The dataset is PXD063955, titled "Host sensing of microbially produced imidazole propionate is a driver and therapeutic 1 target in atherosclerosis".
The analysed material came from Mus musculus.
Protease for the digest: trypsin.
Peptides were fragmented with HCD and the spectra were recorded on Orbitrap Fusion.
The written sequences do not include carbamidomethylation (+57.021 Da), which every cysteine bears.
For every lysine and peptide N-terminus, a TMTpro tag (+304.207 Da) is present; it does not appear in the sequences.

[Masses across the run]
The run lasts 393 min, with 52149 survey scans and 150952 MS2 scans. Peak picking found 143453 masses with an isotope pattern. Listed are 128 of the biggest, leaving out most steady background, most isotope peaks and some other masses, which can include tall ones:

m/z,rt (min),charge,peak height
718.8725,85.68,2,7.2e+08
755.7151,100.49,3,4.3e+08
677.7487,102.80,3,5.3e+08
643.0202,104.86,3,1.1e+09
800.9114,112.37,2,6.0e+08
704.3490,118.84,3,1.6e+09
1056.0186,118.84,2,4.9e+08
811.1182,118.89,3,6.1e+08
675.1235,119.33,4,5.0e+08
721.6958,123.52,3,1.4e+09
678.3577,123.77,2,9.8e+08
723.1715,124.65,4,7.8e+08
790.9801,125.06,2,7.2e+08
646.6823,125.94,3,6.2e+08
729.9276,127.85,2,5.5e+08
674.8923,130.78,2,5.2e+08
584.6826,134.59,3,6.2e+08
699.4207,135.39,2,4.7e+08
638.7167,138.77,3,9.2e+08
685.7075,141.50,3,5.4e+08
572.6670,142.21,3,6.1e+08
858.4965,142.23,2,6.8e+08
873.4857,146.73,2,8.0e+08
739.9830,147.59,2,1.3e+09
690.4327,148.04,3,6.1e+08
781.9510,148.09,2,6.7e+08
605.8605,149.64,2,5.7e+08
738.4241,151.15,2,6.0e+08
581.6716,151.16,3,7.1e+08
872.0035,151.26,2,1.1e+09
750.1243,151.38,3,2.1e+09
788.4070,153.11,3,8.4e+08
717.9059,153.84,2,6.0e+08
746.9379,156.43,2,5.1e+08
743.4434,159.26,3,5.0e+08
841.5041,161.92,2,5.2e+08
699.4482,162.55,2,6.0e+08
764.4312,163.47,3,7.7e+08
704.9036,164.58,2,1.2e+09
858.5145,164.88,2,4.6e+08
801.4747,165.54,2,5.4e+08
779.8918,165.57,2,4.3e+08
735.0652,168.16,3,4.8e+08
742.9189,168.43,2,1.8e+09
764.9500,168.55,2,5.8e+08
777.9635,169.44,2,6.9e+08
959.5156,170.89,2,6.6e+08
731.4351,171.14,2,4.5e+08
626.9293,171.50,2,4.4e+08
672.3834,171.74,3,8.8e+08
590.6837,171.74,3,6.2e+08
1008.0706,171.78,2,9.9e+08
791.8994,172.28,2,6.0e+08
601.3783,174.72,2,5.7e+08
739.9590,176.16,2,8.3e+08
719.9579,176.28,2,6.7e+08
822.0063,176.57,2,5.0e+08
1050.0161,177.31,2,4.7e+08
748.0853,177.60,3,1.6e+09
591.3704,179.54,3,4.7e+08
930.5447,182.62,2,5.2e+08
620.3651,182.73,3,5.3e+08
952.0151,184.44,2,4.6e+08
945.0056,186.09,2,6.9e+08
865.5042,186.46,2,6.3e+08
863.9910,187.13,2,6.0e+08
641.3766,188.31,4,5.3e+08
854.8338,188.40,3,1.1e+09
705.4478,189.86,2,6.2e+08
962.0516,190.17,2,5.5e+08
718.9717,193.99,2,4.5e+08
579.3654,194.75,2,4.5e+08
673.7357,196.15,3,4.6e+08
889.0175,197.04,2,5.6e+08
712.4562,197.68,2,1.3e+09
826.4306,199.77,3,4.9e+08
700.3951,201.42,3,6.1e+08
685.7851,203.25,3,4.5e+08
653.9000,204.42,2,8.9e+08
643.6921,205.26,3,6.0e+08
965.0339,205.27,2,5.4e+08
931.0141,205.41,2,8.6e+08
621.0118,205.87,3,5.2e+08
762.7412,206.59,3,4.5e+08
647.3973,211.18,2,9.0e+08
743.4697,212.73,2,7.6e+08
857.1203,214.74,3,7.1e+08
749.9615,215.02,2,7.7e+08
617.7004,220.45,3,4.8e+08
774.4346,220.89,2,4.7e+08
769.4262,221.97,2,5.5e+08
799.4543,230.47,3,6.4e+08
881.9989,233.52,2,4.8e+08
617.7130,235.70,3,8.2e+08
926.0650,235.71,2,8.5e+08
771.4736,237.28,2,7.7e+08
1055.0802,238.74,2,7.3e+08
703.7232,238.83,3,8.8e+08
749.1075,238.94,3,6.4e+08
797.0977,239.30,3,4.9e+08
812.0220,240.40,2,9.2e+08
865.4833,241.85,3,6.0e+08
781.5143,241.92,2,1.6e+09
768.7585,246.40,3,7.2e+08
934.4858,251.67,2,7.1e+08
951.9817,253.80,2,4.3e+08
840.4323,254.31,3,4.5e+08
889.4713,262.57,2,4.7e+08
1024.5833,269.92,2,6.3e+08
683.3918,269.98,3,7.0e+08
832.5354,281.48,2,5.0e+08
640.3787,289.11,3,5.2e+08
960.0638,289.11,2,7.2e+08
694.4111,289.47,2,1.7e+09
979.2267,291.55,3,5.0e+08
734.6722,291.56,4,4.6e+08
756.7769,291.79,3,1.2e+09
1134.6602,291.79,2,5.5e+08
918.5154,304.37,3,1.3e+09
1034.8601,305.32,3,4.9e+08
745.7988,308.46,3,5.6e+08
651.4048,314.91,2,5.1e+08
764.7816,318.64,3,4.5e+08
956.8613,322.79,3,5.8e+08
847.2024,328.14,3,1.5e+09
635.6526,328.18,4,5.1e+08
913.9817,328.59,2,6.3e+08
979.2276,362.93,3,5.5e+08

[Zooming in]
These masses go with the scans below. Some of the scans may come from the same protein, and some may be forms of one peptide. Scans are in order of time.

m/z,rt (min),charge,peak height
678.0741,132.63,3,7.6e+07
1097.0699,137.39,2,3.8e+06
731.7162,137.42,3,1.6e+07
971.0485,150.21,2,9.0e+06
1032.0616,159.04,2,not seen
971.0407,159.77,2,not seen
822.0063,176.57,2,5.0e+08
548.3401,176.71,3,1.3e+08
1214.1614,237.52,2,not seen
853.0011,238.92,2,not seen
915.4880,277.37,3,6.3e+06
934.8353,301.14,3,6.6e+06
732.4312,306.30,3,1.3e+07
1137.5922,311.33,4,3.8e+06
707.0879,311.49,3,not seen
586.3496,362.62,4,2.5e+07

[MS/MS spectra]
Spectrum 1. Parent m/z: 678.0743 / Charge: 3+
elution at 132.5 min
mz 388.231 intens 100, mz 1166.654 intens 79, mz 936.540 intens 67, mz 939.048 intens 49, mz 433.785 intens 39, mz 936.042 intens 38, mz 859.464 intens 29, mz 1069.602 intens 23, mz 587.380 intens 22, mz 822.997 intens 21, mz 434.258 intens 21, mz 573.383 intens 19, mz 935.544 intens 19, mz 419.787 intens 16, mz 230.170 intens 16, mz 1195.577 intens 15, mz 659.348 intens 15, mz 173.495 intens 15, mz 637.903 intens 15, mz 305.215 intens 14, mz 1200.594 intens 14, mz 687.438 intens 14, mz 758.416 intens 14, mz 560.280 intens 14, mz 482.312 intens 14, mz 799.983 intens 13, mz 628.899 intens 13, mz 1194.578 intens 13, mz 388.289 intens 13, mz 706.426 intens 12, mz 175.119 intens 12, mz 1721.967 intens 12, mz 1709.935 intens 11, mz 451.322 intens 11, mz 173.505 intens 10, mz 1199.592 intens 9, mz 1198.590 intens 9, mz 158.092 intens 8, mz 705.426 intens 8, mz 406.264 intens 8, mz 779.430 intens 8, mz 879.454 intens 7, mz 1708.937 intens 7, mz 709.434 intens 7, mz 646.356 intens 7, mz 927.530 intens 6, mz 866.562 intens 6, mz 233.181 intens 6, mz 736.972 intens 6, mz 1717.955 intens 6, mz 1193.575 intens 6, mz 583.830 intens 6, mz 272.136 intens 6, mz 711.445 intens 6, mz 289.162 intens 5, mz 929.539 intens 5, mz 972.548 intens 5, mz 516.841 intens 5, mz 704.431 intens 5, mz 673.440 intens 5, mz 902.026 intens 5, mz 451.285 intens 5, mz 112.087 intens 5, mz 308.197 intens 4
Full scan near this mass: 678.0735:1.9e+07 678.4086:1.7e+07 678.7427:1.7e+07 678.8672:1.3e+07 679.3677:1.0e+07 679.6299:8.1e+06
Likeliest peptide: EKPPITVVGDVGGR, 99%
Labelled peaks: 112.09: imm. R-NH3, 158.09: y1-NH3, 175.12: y1, 272.14: y3-NH3, 289.16: y3, 305.22: cleaved tag, 308.20: internal-PPI, 388.23: y4, 406.26: a1, 433.79: b2(2+), 434.26: b1, 482.31: b3(2+), 560.28: y6, 583.83: y12(2+), 587.38: b5(2+), 628.90: b6-H2O(2+), 637.90: b6(2+), 659.35: y7, 687.44: b7(2+), 736.97: b8(2+), 758.42: y8, 799.98: y13(2+), 823.00: b10(2+), 859.46: y9, 866.56: b2, 972.55: y10, 1069.60: y11, 1166.65: y12

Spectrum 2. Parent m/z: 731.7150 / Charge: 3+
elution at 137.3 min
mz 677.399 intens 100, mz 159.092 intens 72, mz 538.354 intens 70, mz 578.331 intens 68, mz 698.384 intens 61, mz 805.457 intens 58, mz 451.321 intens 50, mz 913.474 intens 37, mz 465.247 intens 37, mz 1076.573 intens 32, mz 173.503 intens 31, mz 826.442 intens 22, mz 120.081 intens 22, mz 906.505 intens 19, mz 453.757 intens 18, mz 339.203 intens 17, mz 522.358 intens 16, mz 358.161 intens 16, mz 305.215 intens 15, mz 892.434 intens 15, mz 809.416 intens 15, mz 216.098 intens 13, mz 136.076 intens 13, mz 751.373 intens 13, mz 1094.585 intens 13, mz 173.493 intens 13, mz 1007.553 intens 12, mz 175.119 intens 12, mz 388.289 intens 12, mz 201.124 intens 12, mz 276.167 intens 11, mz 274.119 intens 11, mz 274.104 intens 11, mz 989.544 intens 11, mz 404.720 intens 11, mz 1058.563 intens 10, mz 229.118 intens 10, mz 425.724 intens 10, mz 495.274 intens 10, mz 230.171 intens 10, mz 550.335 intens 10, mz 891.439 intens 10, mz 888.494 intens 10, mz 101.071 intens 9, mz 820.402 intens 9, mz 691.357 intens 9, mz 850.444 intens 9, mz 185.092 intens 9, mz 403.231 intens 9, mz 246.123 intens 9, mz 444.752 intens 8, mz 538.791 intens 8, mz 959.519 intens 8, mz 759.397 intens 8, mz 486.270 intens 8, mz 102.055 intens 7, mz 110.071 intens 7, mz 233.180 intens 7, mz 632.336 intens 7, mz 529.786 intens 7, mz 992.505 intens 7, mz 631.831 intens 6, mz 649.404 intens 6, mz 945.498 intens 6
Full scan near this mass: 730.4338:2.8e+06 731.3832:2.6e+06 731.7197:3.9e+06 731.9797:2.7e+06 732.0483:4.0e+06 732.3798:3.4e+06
Likeliest peptide: CIVQTTSWSQCSK, 99%
Labelled peaks: 101.07: imm. Q, 159.09: imm. W, 216.10: internal-SQ, 246.12: internal-SW-CO, 274.12: internal-SW, 305.22: cleaved tag, 404.72: y4-H2O(2+), 451.32: y1, 465.25: b1, 538.35: y2, 550.34: a2, 578.33: b2, 649.40: a3, 677.40: b3, 698.38: y3, 805.46: b4, 809.42: y4-NH3, 826.44: y4, 888.49: b5-H2O, 906.51: b5, 913.47: y5, 989.54: b6-H2O, 1007.55: b6, 1076.57: b7-H2O, 1094.59: b7

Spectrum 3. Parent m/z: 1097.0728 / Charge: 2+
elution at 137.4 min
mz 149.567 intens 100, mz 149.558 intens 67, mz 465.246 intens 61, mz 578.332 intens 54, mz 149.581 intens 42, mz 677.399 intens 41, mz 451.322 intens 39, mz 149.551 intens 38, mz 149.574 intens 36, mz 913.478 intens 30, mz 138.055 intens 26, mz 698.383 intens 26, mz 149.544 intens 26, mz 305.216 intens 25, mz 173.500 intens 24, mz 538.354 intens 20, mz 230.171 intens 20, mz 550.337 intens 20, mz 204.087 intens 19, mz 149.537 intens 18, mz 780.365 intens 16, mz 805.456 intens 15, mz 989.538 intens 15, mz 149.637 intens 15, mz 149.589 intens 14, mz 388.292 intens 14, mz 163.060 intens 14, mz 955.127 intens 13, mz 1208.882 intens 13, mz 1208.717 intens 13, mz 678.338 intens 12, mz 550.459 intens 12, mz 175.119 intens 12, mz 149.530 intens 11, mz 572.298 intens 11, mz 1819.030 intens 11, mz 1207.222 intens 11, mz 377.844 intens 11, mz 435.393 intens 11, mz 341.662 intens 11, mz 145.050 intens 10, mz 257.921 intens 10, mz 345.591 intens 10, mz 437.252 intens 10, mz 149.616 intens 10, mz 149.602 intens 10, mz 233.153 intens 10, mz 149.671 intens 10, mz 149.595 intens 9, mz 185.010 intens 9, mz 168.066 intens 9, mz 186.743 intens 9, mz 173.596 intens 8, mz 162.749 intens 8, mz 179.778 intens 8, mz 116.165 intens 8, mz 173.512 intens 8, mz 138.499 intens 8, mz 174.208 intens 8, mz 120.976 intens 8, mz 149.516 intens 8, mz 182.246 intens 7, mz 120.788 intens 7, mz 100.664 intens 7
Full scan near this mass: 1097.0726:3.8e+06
Same neutral mass as scan 2, at another charge and at about the same time. The peaks in common include scan 2's b1, b2, b3, b4, y1, y2, y3 and y5.
Likeliest peptide: CIVQTTSWSQCSK, 99%
Labelled peaks: 305.22: cleaved tag, 437.25: a1, 451.32: y1, 465.25: b1, 538.35: y2, 550.34: a2, 578.33: b2, 677.40: b3, 698.38: y3, 805.46: b4, 913.48: y5, 989.54: b6-H2O

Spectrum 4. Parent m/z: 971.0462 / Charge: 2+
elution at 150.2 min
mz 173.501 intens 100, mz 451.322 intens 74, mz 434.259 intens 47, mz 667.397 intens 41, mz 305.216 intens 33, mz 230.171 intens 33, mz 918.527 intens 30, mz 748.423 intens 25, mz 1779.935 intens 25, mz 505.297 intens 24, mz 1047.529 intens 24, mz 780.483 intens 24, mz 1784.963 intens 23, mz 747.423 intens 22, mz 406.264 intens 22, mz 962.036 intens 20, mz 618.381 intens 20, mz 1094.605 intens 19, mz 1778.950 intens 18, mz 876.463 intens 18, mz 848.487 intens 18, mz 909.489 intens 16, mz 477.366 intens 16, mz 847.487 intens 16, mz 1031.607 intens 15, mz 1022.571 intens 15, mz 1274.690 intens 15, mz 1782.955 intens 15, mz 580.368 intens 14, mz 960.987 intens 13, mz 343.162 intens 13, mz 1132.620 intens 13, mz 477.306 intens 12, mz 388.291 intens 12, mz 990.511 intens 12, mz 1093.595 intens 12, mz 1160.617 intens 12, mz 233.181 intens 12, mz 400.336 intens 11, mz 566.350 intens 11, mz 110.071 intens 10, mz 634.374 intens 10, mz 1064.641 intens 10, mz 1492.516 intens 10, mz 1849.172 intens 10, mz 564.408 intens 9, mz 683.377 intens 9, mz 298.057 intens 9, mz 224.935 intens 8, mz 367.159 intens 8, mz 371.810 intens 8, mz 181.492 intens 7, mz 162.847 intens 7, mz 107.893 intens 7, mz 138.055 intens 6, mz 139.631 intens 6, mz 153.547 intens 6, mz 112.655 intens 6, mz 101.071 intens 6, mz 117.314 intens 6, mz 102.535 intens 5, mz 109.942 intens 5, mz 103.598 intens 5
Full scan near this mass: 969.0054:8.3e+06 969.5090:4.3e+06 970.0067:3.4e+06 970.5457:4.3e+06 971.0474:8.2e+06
Likeliest peptide: EALEENGIITDK selected as M+1, 99%
Labelled peaks: 305.22: cleaved tag, 406.26: a1, 434.26: b1, 451.32: y1, 477.31: a2, 505.30: b2, 566.35: y2, 618.38: b3, 667.40: y3, 747.42: b4, 748.42: b4 13C, 780.48: y4, 876.46: b5, 962.04: p-NH3(2+), 990.51: b6, 1047.53: b7, 1064.64: y7, 1132.62: a8, 1160.62: b8

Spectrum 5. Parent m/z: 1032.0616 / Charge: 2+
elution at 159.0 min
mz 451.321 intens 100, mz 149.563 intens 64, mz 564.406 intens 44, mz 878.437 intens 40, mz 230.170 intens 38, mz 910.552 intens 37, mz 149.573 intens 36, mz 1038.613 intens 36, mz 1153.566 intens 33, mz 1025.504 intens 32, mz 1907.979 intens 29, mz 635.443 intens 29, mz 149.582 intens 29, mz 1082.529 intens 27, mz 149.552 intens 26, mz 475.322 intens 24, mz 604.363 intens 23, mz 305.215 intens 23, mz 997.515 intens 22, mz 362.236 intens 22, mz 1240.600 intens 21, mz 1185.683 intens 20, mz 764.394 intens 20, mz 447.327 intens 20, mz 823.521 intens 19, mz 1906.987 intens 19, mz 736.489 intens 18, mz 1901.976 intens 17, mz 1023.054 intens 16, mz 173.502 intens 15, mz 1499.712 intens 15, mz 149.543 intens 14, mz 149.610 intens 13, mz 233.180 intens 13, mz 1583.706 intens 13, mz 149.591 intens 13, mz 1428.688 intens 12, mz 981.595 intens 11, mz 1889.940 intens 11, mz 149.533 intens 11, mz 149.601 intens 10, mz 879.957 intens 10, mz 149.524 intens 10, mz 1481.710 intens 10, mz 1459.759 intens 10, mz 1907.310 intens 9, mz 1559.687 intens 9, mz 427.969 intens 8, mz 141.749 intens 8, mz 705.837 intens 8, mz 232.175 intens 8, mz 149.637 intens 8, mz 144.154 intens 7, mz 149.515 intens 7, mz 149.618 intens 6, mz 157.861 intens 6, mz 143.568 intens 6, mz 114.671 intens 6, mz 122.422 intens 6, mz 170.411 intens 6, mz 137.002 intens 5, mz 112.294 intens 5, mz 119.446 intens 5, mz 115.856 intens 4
Likeliest peptide: GLECNFGASSTALK, 99%
Labelled peaks: 305.22: cleaved tag, 362.24: b1, 447.33: a2, 451.32: y1, 475.32: b2, 564.41: y2, 604.36: b3, 635.44: y3, 736.49: y4, 764.39: b4, 823.52: y5, 878.44: b5, 910.55: y6, 981.60: y7, 997.52: a6, 1023.05: p-H2O(2+), 1025.50: b6, 1038.61: y8, 1082.53: b7, 1153.57: b8, 1185.68: y9, 1240.60: b9, 1428.69: b11, 1459.76: y11, 1481.71: b12-H2O, 1499.71: b12

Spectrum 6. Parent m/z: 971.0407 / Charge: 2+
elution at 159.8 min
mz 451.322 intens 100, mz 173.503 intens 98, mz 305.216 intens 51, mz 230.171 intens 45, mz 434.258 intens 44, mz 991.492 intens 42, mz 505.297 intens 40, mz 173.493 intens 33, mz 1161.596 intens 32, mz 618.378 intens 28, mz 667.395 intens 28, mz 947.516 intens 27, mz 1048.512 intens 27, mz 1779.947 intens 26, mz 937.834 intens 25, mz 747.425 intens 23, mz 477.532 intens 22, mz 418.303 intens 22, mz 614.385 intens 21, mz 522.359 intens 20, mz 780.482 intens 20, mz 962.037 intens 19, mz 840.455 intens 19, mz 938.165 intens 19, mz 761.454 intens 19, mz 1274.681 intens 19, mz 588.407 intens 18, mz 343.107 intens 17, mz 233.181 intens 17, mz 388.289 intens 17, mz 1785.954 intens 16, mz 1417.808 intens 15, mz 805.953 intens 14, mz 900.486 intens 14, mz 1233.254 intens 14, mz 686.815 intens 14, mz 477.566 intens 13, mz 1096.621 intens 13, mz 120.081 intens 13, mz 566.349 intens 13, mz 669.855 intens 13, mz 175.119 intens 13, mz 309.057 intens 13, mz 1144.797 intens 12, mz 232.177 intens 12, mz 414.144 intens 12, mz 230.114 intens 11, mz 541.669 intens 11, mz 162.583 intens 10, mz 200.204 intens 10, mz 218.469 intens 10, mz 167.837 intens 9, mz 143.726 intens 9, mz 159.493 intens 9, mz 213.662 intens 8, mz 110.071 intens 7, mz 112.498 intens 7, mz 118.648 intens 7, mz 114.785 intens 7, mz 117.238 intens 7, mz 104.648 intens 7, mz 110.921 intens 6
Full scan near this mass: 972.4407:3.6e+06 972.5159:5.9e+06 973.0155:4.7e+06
Likeliest peptide: EALEEN(+0.98)GIITDK, 98%
Labelled peaks: 305.22: cleaved tag, 434.26: b1, 451.32: y1, 505.30: b2, 566.35: y2, 618.38: b3, 667.40: y3, 747.43: b4, 780.48: y4, 962.04: p-H2O(2+), 991.49: b6, 1048.51: b7, 1161.60: b8, 1274.68: b9

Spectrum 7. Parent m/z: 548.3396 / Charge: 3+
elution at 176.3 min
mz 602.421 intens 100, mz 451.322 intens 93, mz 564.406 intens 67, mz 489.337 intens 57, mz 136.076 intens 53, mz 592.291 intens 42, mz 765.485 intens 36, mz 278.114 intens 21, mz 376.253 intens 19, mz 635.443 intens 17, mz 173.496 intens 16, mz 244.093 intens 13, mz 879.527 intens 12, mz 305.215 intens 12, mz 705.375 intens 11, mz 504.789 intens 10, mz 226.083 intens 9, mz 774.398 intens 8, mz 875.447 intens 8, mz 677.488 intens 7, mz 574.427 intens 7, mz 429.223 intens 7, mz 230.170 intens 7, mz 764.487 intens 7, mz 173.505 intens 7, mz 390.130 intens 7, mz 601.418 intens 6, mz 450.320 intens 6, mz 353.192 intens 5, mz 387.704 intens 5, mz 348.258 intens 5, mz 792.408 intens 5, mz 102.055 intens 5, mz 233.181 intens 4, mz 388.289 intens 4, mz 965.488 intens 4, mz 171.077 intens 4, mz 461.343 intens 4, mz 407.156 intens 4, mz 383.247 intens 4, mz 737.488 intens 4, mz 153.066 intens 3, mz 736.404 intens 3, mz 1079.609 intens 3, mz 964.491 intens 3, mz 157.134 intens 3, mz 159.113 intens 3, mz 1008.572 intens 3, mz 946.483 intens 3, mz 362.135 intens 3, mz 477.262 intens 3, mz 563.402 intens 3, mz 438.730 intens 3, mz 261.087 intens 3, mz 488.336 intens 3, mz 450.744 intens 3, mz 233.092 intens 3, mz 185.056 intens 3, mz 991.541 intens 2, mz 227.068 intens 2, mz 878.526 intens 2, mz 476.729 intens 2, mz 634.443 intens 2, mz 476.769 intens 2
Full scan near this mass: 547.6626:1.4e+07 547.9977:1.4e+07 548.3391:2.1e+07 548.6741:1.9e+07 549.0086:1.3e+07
Likeliest peptide: ALIDSGFAIK, 98%
Labelled peaks: 305.22: cleaved tag, 348.26: a1, 376.25: b1, 383.25: y4-NH3(2+), 407.16: internal-DSGF, 451.32: y1, 461.34: a2, 489.34: b2, 564.41: y2, 574.43: a3, 602.42: b3, 635.44: y3, 765.49: y4-NH3, 1008.57: b7, 1079.61: b8
Probably co-isolated: GDDLSTAILK/3 at m/z 547.66, with 477.26: b2, 592.29: b3, 677.49: y3, 705.38: b4, 792.41: b5, 964.49: b7

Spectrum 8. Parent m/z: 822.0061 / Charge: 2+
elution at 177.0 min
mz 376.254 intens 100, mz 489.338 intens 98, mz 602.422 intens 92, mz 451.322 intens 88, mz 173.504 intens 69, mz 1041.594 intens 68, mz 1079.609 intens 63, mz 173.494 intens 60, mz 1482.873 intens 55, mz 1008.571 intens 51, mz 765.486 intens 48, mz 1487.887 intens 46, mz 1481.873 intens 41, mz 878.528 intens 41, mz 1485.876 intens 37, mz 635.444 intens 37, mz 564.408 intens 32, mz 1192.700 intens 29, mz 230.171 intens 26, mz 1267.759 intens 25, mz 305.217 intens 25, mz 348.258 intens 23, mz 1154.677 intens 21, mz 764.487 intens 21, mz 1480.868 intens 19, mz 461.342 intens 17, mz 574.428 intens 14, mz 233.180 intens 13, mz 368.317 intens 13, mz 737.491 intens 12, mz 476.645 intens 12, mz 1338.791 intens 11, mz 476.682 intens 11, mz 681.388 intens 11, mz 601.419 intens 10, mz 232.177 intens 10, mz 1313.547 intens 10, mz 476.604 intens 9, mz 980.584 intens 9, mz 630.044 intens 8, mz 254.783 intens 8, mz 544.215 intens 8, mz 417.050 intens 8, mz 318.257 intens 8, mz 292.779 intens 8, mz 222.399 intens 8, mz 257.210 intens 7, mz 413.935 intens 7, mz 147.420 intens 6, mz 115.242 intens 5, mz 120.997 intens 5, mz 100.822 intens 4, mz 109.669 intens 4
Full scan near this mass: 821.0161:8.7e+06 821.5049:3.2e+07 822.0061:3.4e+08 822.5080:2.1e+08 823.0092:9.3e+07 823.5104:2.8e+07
The same neutral mass as scan 7, at another charge. Shared peaks include scan 7's b1, b2, b3, b7, b8, y1, y2 and y3.
Likeliest peptide: ALIDSGFAIK, 99%
Labelled peaks: 305.22: cleaved tag, 348.26: a1, 376.25: b1, 451.32: y1, 461.34: a2, 489.34: b2, 564.41: y2, 574.43: a3, 602.42: b3, 635.44: y3, 765.49: y4-NH3, 980.58: a7, 1008.57: b7, 1041.59: y7, 1079.61: b8, 1154.68: y8, 1192.70: b9, 1267.76: y9

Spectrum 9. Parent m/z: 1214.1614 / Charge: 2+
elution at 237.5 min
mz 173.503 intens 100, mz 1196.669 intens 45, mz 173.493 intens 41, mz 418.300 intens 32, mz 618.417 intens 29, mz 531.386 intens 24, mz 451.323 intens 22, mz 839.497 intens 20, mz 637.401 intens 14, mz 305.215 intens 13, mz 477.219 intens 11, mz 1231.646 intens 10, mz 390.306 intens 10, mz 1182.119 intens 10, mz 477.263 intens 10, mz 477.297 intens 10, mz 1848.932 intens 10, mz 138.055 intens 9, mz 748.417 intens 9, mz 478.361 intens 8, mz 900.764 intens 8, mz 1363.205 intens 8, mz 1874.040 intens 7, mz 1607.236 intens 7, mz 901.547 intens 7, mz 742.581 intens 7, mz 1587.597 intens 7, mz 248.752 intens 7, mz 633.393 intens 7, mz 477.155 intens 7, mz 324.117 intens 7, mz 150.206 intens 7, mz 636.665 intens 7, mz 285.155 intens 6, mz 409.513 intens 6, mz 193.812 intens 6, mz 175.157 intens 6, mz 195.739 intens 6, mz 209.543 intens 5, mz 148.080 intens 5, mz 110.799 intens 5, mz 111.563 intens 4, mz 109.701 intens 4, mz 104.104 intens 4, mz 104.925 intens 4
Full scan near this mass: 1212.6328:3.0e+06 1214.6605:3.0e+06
Likeliest peptide: LLSPDGQSEPPYTTWK, 90%
Labelled peaks: 305.22: cleaved tag, 390.31: a1, 418.30: b1, 451.32: y1, 531.39: b2, 618.42: b3, 637.40: y2, 839.50: y4, 1196.67: y7, 1231.65: b9

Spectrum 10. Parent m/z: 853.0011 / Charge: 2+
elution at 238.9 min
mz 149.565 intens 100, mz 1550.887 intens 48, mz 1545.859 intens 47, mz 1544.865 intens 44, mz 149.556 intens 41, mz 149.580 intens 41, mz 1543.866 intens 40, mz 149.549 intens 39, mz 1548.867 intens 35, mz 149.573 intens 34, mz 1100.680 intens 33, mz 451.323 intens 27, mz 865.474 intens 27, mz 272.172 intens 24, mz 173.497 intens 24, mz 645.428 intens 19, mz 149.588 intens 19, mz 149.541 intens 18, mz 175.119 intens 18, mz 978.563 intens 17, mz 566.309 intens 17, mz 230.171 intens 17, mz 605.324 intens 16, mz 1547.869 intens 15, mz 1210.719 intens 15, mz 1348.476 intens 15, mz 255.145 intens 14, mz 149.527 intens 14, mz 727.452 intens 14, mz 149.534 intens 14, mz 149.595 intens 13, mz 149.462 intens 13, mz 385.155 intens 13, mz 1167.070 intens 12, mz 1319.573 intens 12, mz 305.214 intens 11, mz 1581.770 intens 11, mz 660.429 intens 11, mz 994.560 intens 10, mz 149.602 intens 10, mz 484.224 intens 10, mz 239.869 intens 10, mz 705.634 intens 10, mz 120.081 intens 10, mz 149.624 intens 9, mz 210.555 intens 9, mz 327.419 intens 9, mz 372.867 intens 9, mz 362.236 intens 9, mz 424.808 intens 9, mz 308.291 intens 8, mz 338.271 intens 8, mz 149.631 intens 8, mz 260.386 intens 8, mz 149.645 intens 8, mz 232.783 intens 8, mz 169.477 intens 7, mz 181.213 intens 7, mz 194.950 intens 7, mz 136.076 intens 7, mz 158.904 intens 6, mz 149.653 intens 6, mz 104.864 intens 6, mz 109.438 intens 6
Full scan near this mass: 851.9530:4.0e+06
Likeliest peptide: GQDIFIIQTIPR, 99%
Labelled peaks: 120.08: imm. F, 175.12: y1, 255.15: y2-NH3, 272.17: y2, 305.21: cleaved tag, 362.24: b1, 605.32: b3, 727.45: y6, 865.47: b5, 978.56: b6, 1100.68: y9

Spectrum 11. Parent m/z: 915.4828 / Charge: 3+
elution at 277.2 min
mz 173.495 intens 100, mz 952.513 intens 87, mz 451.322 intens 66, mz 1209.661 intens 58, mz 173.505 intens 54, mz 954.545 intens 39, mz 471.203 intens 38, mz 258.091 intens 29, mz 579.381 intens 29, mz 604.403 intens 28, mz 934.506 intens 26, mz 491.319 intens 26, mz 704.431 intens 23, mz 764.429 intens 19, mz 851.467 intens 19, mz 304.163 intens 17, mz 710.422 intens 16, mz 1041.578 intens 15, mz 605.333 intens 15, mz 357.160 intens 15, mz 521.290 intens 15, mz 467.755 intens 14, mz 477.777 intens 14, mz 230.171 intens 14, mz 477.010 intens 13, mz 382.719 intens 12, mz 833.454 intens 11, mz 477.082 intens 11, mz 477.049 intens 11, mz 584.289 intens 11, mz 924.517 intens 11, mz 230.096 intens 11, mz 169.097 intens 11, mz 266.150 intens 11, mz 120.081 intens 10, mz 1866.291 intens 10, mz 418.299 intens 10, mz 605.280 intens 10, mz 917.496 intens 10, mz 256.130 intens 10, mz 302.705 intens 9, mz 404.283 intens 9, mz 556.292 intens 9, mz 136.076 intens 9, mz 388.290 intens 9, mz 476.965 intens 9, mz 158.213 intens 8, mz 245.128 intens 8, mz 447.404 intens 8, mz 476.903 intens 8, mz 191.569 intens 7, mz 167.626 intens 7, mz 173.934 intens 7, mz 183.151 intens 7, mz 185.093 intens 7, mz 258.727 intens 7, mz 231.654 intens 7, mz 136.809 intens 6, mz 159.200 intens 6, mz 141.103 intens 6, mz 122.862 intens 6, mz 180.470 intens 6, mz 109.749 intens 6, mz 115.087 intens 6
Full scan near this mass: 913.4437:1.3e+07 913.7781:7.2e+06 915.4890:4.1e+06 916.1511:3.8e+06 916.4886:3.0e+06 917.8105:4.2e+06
Likeliest peptide: SVLCSTPCVNIPASPFMQK, 99%
Labelled peaks: 120.08: imm. F, 141.10: internal-PA-CO, 169.10: internal-PA, 185.09: internal-SP, 230.10: internal-PC-CO, 245.13: internal-PF, 256.13: internal-PAS, 258.09: internal-PC, 357.16: internal-PCV, 451.32: y1, 471.20: internal-PCVN, 477.78: y5(2+), 491.32: b2, 521.29: y6(2+), 579.38: y2, 584.29: internal-PCVNI, 604.40: b3, 605.33: y8(2+), 710.42: y3, 764.43: b4, 833.45: b5-H2O, 851.47: b5, 924.52: a6, 934.51: b6-H2O, 952.51: b6, 954.55: y5, 1041.58: y6, 1209.66: y8

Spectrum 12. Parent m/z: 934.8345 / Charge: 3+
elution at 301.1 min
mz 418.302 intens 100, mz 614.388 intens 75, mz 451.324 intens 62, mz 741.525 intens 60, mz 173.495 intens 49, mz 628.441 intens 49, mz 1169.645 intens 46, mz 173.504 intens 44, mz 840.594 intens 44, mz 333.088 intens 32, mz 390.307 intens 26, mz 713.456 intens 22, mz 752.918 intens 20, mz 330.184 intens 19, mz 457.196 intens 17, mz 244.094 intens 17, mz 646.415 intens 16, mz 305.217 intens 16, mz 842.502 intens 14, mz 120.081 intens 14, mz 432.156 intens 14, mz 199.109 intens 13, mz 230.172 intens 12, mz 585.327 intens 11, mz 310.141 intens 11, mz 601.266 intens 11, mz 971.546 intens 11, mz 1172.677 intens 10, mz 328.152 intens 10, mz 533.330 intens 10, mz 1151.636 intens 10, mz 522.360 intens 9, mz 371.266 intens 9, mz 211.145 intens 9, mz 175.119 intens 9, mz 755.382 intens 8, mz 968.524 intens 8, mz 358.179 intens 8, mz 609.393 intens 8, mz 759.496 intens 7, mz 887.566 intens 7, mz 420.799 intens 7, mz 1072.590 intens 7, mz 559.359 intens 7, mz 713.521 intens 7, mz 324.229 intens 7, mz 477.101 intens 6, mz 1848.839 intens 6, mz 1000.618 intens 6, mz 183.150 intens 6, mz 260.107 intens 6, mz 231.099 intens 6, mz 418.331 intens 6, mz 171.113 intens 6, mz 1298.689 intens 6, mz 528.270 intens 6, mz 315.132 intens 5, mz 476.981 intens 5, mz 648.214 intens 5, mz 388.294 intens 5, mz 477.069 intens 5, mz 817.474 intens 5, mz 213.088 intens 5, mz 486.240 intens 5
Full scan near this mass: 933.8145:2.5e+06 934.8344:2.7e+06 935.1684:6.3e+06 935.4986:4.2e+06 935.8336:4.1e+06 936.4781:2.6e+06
Likeliest peptide: IPLIVCGDFNAEPTEEVYK, 99%
Labelled peaks: 120.08: imm. F, 171.11: internal-PT-CO, 183.15: internal-PL-CO, 199.11: internal-PT, 211.15: internal-PL, 213.09: internal-TE-H2O, 231.10: internal-TE, 260.11: internal-VC, 305.22: cleaved tag, 310.14: internal-EPT-H2O, 315.13: internal-NAE, 324.23: internal-PLI, 328.15: internal-EPT, 333.09: internal-CGD, 390.31: a1, 418.30: b1, 432.16: internal-VCGD, 451.32: y1, 457.20: internal-EPTE, 585.33: y7(2+), 614.39: y2, 628.44: b3, 713.46: y3, 741.53: b4, 840.59: b5, 842.50: y4, 971.55: y5, 1000.62: b6, 1072.59: y6, 1151.64: y7-H2O, 1169.65: y7, 1172.68: b8, 1298.69: y8

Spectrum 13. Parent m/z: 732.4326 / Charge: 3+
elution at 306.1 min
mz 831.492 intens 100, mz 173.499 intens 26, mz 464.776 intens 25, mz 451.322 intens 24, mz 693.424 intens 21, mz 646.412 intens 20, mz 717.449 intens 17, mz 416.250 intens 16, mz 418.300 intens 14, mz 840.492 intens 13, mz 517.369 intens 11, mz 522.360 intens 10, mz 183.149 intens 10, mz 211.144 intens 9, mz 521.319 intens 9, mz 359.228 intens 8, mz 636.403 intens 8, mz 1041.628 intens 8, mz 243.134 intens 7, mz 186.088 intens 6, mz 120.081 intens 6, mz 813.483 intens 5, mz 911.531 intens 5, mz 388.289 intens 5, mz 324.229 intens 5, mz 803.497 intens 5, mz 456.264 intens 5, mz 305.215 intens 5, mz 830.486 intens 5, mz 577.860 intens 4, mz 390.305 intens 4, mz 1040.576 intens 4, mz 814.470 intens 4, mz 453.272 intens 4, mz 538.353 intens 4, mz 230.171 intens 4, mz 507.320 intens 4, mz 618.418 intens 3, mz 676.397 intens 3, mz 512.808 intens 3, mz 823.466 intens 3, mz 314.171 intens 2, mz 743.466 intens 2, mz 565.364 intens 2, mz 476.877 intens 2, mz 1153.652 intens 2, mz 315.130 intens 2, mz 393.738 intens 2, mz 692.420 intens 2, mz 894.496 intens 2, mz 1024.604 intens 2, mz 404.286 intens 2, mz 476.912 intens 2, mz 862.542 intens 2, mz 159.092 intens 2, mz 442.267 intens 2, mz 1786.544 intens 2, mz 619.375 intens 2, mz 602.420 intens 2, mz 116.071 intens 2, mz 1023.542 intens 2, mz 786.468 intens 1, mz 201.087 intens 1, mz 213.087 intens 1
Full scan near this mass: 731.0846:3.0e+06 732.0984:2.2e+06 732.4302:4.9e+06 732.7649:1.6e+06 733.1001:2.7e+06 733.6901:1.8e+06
Likeliest peptide: IVEANPLLEAFGNAK selected as M+1, 90%
Labelled peaks: 120.08: imm. F, 183.15: internal-PL-CO, 186.09: internal-AN, 201.09: internal-EA, 211.14: internal-PL, 243.13: internal-LE, 305.22: cleaved tag, 314.17: internal-LEA, 315.13: internal-EAN, 324.23: internal-PLL, 390.31: a1, 418.30: b1, 451.32: y1, 453.27: internal-PLLE, 456.26: y6(2+), 517.37: b2, 522.36: y2, 618.42: a3, 619.38: y3-NH3, 636.40: y3, 646.41: b3, 676.40: y4-NH3, 693.42: y4, 717.45: b4, 803.50: a5, 813.48: b5-H2O, 814.47: b5-NH3, 823.47: y5-NH3, 831.49: b5, 840.49: y5, 894.50: y6-NH3, 911.53: y6, 1023.54: y7-NH3, 1024.60: b7-NH3, 1040.58: y7, 1041.63: b7, 1153.65: y8

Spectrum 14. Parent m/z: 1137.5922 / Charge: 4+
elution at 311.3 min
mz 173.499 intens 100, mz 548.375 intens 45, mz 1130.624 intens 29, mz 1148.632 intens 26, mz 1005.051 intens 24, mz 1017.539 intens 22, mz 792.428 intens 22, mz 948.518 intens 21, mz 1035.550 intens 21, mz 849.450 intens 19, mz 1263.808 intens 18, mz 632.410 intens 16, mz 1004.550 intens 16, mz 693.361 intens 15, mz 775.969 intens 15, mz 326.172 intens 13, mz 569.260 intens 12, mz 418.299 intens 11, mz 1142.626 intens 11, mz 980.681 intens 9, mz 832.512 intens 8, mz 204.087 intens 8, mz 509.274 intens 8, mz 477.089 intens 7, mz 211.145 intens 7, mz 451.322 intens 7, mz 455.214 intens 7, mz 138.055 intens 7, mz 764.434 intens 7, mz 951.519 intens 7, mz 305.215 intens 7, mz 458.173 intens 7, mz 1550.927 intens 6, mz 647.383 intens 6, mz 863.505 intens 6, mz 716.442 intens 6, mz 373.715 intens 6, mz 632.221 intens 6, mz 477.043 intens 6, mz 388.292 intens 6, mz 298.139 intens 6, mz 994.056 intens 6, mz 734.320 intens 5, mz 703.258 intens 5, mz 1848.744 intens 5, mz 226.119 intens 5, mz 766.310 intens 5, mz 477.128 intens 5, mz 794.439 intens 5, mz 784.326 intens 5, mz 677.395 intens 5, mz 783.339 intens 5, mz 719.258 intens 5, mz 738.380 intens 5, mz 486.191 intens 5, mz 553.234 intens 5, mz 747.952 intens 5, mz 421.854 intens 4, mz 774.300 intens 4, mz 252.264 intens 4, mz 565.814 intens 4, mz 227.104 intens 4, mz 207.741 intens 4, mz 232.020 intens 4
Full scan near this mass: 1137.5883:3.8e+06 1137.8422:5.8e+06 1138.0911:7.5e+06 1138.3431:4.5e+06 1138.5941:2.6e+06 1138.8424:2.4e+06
Likeliest peptide: ICDVGVSLPLDENMTVTDPEACYIGTEPWKPK, 90%
Labelled peaks: 211.15: internal-LP, 227.10: internal-PE, 298.14: internal-PEA, 305.22: cleaved tag, 326.17: internal-PLD, 418.30: b1, 451.32: y1, 455.21: internal-PLDE, 458.17: internal-PEAC, 548.38: y2, 569.26: internal-PLDEN, 632.41: y5(2+), 693.36: b3, 716.44: internal-PWK, 734.32: internal-PEACYI, 764.43: a4, 775.97: y8(2+), 792.43: b4, 832.51: y9(2+), 849.45: b5, 948.52: b6, 980.68: y3, 994.06: y11(2+), 1017.54: b7-H2O, 1035.55: b7, 1130.62: b8-H2O, 1142.63: y14(2+), 1148.63: b8, 1263.81: y5, 1550.93: y8

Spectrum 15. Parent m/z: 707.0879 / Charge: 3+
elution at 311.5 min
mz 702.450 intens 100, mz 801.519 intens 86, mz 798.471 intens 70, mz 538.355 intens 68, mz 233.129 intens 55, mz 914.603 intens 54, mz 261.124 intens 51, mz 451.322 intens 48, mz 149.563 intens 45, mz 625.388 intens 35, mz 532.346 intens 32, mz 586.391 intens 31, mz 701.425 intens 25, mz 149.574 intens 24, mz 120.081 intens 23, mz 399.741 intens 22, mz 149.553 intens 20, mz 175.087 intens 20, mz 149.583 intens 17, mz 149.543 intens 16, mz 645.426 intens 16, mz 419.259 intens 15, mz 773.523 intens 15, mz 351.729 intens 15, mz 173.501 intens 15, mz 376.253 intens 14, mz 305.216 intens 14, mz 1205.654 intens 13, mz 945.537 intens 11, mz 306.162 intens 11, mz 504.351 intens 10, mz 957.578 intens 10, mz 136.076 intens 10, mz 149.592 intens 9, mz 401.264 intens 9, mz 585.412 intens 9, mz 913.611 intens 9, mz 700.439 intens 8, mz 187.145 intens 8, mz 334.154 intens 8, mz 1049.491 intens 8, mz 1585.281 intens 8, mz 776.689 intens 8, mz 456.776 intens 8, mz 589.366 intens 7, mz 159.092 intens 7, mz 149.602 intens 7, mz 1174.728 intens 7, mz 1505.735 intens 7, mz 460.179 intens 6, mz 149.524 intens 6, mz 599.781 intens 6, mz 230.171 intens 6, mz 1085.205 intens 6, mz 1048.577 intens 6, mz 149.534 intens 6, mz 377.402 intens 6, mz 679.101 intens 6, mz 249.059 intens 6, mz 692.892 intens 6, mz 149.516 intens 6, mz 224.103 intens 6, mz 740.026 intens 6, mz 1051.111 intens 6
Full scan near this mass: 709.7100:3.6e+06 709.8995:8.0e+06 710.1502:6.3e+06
Likeliest peptide: NIIGVIPYFPYSK, 99%
Labelled peaks: 120.08: imm. F, 136.08: imm. Y, 233.13: internal-PY-CO, 261.12: internal-PY, 305.22: cleaved tag, 399.74: y4(2+), 419.26: b1, 451.32: y1, 504.35: a2, 532.35: b2, 538.36: y2, 645.43: b3, 701.43: y3, 702.45: b4, 773.52: a5, 798.47: y4, 801.52: b5, 914.60: b6, 945.54: y5, 1174.73: b8, 1205.65: y7

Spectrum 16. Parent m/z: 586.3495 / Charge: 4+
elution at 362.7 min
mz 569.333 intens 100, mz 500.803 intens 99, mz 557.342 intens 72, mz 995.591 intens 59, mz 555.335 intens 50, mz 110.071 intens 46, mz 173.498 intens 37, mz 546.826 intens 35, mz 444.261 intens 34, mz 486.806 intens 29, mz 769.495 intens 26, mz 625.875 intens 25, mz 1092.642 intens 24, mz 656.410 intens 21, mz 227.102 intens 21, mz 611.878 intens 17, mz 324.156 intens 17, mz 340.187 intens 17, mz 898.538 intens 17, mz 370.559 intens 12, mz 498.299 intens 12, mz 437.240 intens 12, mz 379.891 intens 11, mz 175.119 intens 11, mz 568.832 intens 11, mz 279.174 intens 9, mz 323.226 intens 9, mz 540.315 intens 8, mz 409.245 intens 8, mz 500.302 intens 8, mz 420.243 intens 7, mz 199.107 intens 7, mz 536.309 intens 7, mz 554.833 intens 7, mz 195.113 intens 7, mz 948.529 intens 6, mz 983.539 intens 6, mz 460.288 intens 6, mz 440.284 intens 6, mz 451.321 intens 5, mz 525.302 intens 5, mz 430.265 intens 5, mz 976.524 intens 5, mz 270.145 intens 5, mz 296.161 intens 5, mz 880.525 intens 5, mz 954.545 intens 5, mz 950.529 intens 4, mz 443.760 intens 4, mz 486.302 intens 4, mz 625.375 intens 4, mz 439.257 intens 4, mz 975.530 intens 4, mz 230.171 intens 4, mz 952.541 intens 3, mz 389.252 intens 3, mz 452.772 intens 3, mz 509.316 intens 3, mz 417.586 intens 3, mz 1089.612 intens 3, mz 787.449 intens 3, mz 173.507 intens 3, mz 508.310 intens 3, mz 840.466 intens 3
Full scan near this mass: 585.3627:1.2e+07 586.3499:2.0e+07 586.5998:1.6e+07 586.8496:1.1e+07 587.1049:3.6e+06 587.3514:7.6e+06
Likeliest peptide: not identified

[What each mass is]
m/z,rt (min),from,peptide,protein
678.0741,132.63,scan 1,EKPPITVVGDVGGR,Prpsap1 (or a close relative)
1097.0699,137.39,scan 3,CIVQTTSWSQCSK,Ccn1
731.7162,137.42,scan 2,CIVQTTSWSQCSK,Ccn1
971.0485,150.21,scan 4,EALEENGIITDK selected as M+1,Pbk
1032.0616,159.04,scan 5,GLECNFGASSTALK,Ccn1
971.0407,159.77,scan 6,EALEEN(+0.98)GIITDK,Pbk
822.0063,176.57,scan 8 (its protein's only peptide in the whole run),ALIDSGFAIK,Tdrd1 (rests on one peptide)
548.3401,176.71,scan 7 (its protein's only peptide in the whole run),ALIDSGFAIK,Tdrd1 (rests on one peptide)
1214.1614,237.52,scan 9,LLSPDGQSEPPYTTWK,Noct
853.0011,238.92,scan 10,GQDIFIIQTIPR,Prpsap1
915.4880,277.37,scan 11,SVLCSTPCVNIPASPFMQK,Pbk
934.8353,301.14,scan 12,IPLIVCGDFNAEPTEEVYK,Noct
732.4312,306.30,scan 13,IVEANPLLEAFGNAK selected as M+1,Myo6
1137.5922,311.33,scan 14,ICDVGVSLPLDENMTVTDPEACYIGTEPWKPK,Pbk
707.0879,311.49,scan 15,NIIGVIPYFPYSK,Prpsap1
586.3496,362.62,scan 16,no label,-

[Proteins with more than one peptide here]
- Scans 1, 10 and 15: 3 peptides of Phosphoribosyl pyrophosphate synthase-associated protein 1 (Prpsap1, Q9D0M1). These scans cover residues 57-68, 91-103 and 237-250 of its 356 residues. 1 of the peptides could also come from a close relative.
- Scans 2, 3 and 5: 2 peptides of CCN family member 1 (Ccn1, P18406). These scans cover residues 75-88 and 227-239 of its 379 residues.
- Scans 4, 6, 11 and 14: 3 peptides of Lymphokine-activated killer T-cell-originated protein kinase (Pbk, Q9JJ78). These scans cover residues 18-36 and 183-226 of its 330 residues.
- Scans 9 and 12: 2 peptides of Nocturnin (Noct, O35710). These scans cover residues 315-333 and 348-363 of its 429 residues.